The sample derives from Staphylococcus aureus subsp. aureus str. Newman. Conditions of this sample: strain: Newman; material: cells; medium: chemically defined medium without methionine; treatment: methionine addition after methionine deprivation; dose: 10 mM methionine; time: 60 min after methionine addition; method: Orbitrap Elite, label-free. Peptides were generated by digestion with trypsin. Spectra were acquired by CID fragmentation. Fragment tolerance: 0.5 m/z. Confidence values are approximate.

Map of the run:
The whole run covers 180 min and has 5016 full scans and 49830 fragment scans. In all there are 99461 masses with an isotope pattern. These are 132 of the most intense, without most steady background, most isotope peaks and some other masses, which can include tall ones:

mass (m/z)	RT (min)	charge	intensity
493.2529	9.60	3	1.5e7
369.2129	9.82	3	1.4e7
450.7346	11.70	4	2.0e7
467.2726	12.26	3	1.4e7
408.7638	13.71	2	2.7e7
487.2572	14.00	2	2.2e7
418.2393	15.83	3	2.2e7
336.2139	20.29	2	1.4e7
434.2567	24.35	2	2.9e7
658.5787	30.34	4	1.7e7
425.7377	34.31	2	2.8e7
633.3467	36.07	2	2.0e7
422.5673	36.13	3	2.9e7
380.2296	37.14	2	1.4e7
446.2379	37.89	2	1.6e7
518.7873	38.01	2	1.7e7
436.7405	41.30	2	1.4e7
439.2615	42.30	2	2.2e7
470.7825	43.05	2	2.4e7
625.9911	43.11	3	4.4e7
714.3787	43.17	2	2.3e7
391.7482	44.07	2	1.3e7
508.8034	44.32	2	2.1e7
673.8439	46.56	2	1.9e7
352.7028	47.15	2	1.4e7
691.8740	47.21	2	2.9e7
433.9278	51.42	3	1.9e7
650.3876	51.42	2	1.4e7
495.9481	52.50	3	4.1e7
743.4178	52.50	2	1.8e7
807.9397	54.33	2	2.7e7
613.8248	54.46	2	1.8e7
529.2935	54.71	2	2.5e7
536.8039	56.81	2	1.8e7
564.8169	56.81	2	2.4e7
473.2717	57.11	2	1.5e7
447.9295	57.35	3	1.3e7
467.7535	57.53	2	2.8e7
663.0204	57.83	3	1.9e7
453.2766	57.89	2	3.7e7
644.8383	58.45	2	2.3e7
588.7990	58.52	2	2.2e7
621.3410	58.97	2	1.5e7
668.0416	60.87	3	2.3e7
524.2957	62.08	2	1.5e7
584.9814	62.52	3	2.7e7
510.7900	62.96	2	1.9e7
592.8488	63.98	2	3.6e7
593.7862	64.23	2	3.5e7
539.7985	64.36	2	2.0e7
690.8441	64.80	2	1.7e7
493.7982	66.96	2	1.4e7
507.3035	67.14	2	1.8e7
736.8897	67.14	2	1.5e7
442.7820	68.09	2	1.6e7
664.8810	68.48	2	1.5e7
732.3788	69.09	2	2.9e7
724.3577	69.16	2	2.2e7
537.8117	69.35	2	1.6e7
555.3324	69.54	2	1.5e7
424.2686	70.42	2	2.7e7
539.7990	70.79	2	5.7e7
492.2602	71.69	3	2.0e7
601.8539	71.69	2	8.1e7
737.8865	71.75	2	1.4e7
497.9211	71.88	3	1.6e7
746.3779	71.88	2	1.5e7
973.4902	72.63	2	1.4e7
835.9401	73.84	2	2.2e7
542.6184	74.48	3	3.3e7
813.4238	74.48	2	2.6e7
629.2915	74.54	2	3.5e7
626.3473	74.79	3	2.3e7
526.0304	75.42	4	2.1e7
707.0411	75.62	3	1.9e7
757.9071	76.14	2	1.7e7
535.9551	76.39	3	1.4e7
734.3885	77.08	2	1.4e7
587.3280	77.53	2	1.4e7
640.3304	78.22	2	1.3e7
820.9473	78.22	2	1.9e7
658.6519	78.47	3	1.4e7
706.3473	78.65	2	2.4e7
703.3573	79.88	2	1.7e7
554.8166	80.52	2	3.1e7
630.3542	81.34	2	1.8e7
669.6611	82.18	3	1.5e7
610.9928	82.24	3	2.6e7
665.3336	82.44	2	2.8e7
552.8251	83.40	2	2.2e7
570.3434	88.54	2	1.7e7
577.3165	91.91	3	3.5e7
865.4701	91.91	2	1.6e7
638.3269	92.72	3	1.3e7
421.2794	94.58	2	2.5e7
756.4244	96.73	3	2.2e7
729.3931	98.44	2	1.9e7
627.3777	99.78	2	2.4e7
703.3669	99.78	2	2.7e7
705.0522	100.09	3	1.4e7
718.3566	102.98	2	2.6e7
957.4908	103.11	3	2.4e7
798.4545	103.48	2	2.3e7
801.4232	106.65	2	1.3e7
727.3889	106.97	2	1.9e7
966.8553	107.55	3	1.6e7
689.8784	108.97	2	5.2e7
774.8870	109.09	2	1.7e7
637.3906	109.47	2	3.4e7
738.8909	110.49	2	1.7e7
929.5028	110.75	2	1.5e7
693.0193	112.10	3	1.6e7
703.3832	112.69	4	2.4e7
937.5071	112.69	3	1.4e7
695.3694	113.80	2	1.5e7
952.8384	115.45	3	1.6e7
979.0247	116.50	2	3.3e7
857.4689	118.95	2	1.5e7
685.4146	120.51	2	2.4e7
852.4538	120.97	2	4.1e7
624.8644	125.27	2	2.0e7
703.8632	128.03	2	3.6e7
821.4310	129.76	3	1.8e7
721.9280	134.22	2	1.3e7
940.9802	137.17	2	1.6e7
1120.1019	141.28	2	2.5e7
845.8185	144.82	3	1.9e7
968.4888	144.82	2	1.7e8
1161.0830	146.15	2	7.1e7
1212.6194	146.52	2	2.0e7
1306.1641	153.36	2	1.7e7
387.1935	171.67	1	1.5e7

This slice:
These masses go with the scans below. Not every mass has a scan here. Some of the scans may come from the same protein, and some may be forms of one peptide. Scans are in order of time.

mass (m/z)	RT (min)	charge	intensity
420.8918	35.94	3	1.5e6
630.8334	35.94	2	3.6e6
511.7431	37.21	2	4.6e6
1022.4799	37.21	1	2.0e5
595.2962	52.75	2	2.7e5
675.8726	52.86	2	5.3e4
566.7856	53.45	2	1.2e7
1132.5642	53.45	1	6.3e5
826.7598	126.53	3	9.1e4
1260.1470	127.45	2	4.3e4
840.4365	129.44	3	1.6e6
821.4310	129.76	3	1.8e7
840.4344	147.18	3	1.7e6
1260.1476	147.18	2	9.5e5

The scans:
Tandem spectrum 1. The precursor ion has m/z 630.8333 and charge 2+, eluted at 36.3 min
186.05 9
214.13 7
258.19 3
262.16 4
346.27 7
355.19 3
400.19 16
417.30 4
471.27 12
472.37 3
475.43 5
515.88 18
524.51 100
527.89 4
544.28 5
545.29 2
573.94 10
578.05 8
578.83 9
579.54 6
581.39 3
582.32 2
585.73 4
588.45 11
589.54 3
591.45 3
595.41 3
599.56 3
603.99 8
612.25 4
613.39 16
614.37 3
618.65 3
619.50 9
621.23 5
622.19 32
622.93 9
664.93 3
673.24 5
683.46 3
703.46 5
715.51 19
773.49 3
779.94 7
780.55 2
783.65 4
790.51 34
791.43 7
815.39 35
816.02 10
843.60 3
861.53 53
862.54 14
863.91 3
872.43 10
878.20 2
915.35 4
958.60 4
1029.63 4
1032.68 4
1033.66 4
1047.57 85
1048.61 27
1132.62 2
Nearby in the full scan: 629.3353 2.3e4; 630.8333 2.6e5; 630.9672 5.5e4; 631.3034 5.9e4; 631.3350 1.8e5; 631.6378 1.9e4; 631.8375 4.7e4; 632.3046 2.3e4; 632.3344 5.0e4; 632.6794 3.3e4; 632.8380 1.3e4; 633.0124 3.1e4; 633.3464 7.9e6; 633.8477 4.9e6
Ranking:
  NVWASDIEAKK, probability 99%
Source protein: 5-methyltetrahydropteroyltriglutamate--homocysteine methyltransferase (metE, A6QE38)
Annotation: 186.05: a2, 214.13: b2, 258.19: y2-NH3, 346.27: y3, 400.19: b3, 471.27: b4, 472.37: b4 isotope, 475.43: y4, 524.51: y9++, 573.94: y10++, 588.45: y5, 589.54: y5 isotope, 622.19: prec-H2O++, 673.24: b6, 703.46: y6, 773.49: y7-NH3, 790.51: y7, 791.43: y7 isotope, 861.53: y8, 862.54: y8 isotope, 915.35: b8, 1029.63: y9-H2O, 1047.57: y9, 1048.61: y9 isotope

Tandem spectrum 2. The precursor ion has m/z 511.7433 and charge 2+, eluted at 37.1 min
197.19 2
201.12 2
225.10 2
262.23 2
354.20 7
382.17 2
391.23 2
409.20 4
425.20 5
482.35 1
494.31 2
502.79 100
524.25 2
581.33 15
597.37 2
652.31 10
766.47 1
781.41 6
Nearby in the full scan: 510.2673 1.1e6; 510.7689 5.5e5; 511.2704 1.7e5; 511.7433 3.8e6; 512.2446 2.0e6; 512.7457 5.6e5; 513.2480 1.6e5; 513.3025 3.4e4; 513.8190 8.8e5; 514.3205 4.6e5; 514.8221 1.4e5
Ranking:
  QIEAGDFDK, probability 99%
Source protein: 5-methyltetrahydropteroyltriglutamate--homocysteine methyltransferase (metE, A6QE38)
Annotation: 225.10: b2-NH3, 262.23: y2, 354.20: b3-NH3, 382.17: y7-H2O++, 409.20: y3, 425.20: b4-NH3, 482.35: b5-NH3, 502.79: prec-H2O++, 524.25: y4, 581.33: y5, 597.37: b6-NH3, 652.31: y6, 781.41: y7

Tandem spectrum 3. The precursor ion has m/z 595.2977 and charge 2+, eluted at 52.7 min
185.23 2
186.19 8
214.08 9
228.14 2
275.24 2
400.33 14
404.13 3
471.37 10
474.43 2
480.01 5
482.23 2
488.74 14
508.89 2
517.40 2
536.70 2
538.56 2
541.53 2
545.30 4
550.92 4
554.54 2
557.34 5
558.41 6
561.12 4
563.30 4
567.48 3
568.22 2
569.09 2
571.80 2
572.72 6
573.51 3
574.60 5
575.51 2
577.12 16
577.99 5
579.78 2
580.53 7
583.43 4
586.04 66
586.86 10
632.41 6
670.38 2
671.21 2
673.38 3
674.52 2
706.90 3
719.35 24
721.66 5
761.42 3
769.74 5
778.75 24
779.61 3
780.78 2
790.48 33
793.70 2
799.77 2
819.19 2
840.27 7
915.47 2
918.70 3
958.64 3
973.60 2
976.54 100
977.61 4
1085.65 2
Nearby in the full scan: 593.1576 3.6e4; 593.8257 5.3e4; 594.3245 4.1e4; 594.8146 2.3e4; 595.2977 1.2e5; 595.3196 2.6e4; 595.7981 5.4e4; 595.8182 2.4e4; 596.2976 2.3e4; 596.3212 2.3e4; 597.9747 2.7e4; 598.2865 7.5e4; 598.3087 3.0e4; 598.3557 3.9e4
Ranking: no reliable match

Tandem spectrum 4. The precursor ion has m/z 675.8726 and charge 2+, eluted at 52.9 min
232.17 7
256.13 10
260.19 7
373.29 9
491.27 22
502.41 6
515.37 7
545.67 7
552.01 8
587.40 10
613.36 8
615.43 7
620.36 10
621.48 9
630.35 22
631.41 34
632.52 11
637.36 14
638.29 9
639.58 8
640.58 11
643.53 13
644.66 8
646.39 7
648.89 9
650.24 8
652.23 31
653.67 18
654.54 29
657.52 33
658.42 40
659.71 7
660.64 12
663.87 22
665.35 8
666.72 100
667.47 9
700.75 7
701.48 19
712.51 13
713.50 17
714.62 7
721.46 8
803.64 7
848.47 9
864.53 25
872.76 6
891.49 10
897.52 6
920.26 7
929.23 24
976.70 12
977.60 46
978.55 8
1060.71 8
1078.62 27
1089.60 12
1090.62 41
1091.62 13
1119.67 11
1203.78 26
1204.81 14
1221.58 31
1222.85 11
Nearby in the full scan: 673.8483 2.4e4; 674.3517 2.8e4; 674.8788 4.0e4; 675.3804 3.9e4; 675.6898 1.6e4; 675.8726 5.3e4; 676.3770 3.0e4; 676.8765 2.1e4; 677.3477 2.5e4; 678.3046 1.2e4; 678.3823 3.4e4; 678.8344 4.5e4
Ranking:
  SK[+57.0215]TLYAGIIDGR, probability 45%
  [+57.0215]-SKTLYAGIIDGR, probability 25%
Source protein: 5-methyltetrahydropteroyltriglutamate--homocysteine methyltransferase (metE, A6QE38), if the peptide is right
Annotation (top candidate): 232.17: y2, 256.13: b2-NH3, 613.36: y6-NH3, 630.35: y6, 666.72: prec-H2O++, 701.48: y7, 721.46: b6, 864.53: y8, 891.49: b8, 977.60: y9, 978.55: y9 isotope, 1078.62: y10, 1119.67: b10

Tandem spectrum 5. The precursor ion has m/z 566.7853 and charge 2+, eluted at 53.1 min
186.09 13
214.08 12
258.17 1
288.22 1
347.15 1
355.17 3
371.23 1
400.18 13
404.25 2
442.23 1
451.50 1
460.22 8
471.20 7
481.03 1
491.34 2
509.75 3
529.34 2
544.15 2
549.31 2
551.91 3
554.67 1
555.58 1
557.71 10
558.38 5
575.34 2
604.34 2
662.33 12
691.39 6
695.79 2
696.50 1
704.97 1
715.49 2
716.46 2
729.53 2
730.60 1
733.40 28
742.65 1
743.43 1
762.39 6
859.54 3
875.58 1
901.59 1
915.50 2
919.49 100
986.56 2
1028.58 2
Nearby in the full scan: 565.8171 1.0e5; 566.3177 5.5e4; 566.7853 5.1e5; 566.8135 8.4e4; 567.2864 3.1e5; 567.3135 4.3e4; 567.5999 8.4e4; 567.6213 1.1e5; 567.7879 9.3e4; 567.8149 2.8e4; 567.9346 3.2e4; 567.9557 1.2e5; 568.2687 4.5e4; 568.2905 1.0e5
Compared with scan 1, the neutral mass is about 128.10 Da lighter. Recurring here: that scan's b2, b3 and b4. Moved by the same mass, divided by the ion's charge: scan 1's y5 to 460.22 (y4 here), y7 to 662.33 (y6 here), y8 to 733.40 (y7 here), y9 to 919.49 (y8 here), y10++ to 509.75 (y9++ here).
Ranking:
  NVWASDIEAK, probability 99%
Source protein: 5-methyltetrahydropteroyltriglutamate--homocysteine methyltransferase (metE, A6QE38)
Annotation: 186.09: a2, 214.08: b2, 400.18: b3, 460.22: y4, 471.20: b4, 509.75: y9++, 557.71: prec-H2O++, 662.33: y6, 733.40: y7, 919.49: y8

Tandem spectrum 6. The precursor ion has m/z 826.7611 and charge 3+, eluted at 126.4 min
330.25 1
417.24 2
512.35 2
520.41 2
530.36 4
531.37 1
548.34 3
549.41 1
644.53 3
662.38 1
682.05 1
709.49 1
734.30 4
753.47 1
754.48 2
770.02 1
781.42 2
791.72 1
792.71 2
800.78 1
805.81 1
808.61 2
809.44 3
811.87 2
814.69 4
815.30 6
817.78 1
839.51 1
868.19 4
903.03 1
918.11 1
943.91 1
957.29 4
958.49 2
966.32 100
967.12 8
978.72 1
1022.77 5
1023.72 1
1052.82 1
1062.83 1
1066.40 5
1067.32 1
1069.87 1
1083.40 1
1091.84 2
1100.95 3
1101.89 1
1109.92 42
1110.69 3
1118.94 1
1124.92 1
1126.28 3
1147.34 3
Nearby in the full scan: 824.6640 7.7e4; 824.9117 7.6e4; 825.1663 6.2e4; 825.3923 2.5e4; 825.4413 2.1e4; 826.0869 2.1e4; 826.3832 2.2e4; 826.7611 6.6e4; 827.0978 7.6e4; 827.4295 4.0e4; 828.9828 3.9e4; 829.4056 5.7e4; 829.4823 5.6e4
Ranking:
  FLSSLPVGGIGLDFVH[+15.9949]DNGYNLK, probability 20%
  FLSSLPVGGLGLDFVH[+15.9949]DNGYNLK, probability 20%
Source protein: 5-methyltetrahydropteroyltriglutamate--homocysteine methyltransferase (metE, A6QE38), if the peptide is right
Annotation (top candidate): 530.36: b5-H2O, 531.37: b5-H2O isotope, 548.34: b5, 549.41: b5 isotope, 644.53: y18+++, 754.48: y13++, 868.19: y16++, 966.32: y18++, 1022.77: y19++, 1066.40: y20++, 1109.92: y21++ or b21++

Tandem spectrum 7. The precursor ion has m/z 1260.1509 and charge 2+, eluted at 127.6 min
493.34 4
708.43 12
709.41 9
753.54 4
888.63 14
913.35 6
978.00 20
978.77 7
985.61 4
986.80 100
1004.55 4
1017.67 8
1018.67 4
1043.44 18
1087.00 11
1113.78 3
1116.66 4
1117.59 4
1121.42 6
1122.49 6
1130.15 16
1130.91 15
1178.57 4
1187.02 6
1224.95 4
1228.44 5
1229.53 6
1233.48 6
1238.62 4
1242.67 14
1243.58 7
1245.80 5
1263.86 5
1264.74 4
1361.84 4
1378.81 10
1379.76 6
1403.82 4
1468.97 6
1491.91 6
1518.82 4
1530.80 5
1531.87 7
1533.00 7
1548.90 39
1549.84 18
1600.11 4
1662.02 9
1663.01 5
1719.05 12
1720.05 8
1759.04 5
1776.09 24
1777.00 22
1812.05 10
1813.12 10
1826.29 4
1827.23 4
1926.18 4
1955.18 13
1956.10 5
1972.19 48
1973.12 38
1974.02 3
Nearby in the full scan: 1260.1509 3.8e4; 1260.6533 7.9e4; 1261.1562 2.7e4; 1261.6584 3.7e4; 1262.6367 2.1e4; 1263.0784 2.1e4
Ranking:
  FLSSLPVGGIGLDFVH[+57.0215]DNGYNLK, probability 35%
  FLSSLPVGGLGLDFVH[+57.0215]DNGYNLK, probability 35%
  FLSSLPVGGIGLDFVHD[+57.0215]NGYNLK, probability 10%
Source protein: 5-methyltetrahydropteroyltriglutamate--homocysteine methyltransferase (metE, A6QE38), if the peptide is right
Annotation (top candidate): 708.43: y6, 888.63: y16++, 986.80: y18++, 1017.67: y8, 1018.67: y8 isotope, 1043.44: y19++, 1087.00: y20++, 1113.78: a12, 1116.66: y9, 1130.15: y21++, 1187.02: y22++, 1245.80: y10-H2O, 1263.86: y10, 1264.74: y10 isotope, 1361.84: y11-NH3, 1378.81: y11, 1379.76: y11 isotope, 1403.82: b14, 1491.91: y12, 1531.87: y13-NH3, 1533.00: y13-NH3 isotope, 1548.90: y13, 1549.84: y13 isotope, 1662.02: y14, 1663.01: y14 isotope, 1719.05: y15, 1720.05: y15 isotope, 1759.04: y16-NH3, 1776.09: y16, 1777.00: y16 isotope, 1812.05: b17, 1813.12: b17 isotope, 1926.18: b18, 1955.18: y18-NH3 or a19, 1972.19: y18, 1973.12: y18 isotope

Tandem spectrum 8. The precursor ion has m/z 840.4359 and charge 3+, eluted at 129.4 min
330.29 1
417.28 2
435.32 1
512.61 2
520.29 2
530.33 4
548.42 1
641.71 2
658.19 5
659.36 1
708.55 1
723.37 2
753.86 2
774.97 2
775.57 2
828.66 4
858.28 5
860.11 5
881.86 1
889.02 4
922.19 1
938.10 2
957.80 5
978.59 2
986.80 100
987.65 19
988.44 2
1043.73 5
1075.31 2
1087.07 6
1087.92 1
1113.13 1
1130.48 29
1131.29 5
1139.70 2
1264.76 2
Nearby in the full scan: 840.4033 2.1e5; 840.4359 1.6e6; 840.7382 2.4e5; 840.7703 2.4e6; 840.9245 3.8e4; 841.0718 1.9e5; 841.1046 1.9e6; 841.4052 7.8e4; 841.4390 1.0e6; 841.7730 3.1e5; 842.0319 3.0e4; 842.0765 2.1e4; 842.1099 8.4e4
Ranking:
  FLSSLPVGGIGLDFVH[+57.0215]DNGYNLK, probability 25%
  FLSSLPVGGIGLDFVHD[+57.0215]NGYNLK, probability 5%
  FLSSLPVGGLGLDFVHD[+57.0215]NGYNLK, probability 5%
Source protein: 5-methyltetrahydropteroyltriglutamate--homocysteine methyltransferase (metE, A6QE38), if the peptide is right
Annotation (top candidate): 417.28: b4-H2O, 530.33: b5-H2O, 658.19: y18+++, 753.86: y21+++, 774.97: y13++, 858.28: b9, 860.11: y15++, 986.80: y18++, 1130.48: b21++ or y21++

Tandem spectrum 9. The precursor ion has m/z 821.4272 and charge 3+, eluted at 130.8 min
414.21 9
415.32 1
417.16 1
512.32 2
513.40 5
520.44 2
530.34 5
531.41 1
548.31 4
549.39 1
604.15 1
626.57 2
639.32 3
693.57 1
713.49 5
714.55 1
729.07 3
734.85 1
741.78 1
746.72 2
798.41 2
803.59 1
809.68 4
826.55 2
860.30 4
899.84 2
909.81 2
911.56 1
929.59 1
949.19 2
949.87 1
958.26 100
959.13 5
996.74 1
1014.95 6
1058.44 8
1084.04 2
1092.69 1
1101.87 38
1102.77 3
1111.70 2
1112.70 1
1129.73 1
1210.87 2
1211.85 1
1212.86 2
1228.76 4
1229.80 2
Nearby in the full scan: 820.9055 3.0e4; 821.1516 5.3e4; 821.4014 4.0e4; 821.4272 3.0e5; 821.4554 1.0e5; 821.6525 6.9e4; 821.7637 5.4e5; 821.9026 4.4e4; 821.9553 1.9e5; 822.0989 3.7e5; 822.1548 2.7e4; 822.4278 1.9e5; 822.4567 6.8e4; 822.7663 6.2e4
Ranking:
  FLSSLPVGGIGLDFVHDNGYNLK, probability 45%
  FLSSLPVGGLGLDFVHDNGYNLK, probability 45%
Source protein: 5-methyltetrahydropteroyltriglutamate--homocysteine methyltransferase (metE, A6QE38)
Annotation (top candidate): 548.31: b5, 549.39: b5 isotope, 639.32: y18+++, 746.72: y13++, 860.30: y16++, 909.81: y17++, 958.26: y18++, 1058.44: y20++, 1101.87: y21++ or b21++

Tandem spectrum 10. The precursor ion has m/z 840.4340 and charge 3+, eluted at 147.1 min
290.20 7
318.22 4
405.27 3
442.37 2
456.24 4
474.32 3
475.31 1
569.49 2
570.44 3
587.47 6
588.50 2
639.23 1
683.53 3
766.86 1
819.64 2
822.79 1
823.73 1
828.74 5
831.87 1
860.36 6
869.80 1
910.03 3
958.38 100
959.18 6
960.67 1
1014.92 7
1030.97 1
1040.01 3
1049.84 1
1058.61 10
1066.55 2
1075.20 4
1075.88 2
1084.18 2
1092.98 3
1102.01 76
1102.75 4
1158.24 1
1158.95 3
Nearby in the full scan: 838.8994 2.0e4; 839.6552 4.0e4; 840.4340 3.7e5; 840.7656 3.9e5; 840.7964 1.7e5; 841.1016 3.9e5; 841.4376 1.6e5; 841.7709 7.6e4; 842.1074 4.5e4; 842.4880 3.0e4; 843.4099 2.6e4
Ranking:
  [+57.0215]-FLSSLPVGGIGLDFVHDNGYNLK, probability 20%
  [+57.0215]-FLSSLPVGGLGLDFVHDNGYNLK, probability 20%
Source protein: 5-methyltetrahydropteroyltriglutamate--homocysteine methyltransferase (metE, A6QE38), if the peptide is right
Annotation (top candidate): 290.20: a2, 318.22: b2, 405.27: b3, 474.32: b4-H2O, 475.31: b4-H2O isotope, 958.38: y18++, 1014.92: y19++, 1102.01: y21++

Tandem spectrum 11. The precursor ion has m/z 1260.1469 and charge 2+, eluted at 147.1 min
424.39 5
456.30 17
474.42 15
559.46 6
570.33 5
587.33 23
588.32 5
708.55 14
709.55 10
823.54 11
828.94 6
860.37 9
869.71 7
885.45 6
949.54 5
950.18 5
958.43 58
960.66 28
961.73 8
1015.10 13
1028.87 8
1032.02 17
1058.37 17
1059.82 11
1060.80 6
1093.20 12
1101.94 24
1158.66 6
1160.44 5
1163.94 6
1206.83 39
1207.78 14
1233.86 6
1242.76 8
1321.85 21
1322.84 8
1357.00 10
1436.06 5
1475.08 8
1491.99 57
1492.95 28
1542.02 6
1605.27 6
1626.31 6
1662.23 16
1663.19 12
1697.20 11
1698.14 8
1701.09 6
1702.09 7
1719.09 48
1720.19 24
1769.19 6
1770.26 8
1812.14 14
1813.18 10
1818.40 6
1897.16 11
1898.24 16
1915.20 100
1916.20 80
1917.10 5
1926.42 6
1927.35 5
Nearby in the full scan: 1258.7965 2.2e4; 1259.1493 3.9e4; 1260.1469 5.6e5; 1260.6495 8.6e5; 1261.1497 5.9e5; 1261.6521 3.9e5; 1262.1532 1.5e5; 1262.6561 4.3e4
Ranking:
  [+57.0215]-FLSSLPVGGIGLDFVHDNGYNLK, probability 35%
  [+57.0215]-FLSSLPVGGLGLDFVHDNGYNLK, probability 35%
Source protein: 5-methyltetrahydropteroyltriglutamate--homocysteine methyltransferase (metE, A6QE38), if the peptide is right
Annotation (top candidate): 474.42: b4-H2O, 708.55: y6, 823.54: y7, 860.37: y16++, 958.43: y18++, 960.66: y8, 961.73: y8 isotope, 1028.87: b10, 1058.37: y20++, 1059.82: y9, 1060.80: y9 isotope, 1101.94: y21++, 1206.83: y10, 1207.78: y10 isotope, 1321.85: y11, 1322.84: y11 isotope, 1491.99: y13, 1492.95: y13 isotope, 1542.02: b15-H2O, 1662.23: y15, 1663.19: y15 isotope, 1697.20: b16, 1698.14: b16 isotope, 1701.09: y16-H2O, 1719.09: y16, 1720.19: y16 isotope, 1812.14: b17, 1813.18: b17 isotope, 1897.16: y18-H2O, 1898.24: a18 or y18-NH3, 1915.20: y18, 1916.20: y18 isotope

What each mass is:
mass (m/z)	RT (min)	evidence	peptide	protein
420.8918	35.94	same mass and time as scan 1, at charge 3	NVWASDIEAKK	metE
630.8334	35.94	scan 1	NVWASDIEAKK	metE
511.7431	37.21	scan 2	QIEAGDFDK	metE
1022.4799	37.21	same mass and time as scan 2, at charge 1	QIEAGDFDK	metE
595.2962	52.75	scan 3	unlabelled	-
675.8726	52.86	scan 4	SK[+57.0215]TLYAGIIDGR (only a guess)	metE, if the peptide is right
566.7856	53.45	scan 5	NVWASDIEAK	metE
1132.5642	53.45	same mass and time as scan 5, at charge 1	NVWASDIEAK	metE
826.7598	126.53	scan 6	FLSSLPVGGIGLDFVH[+15.9949]DNGYNLK (only a guess)	metE, if the peptide is right
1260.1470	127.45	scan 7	FLSSLPVGGIGLDFVH[+57.0215]DNGYNLK (only a guess)	metE, if the peptide is right
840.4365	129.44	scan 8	FLSSLPVGGIGLDFVH[+57.0215]DNGYNLK (only a guess)	metE, if the peptide is right
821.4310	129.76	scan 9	FLSSLPVGGIGLDFVHDNGYNLK (I or L uncertain)	metE
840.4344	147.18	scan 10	[+57.0215]-FLSSLPVGGIGLDFVHDNGYNLK (only a guess)	metE, if the peptide is right
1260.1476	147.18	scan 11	[+57.0215]-FLSSLPVGGIGLDFVHDNGYNLK (only a guess)	metE, if the peptide is right

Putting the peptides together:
- Scans 1, 2, 5 and 9: 4 peptides of 5-methyltetrahydropteroyltriglutamate--homocysteine methyltransferase (metE, A6QE38). These scans cover residues 246-277 and 290-300 of its 742 residues. Scans 4, 6, 7, 8, 10 and 11 may belong here too.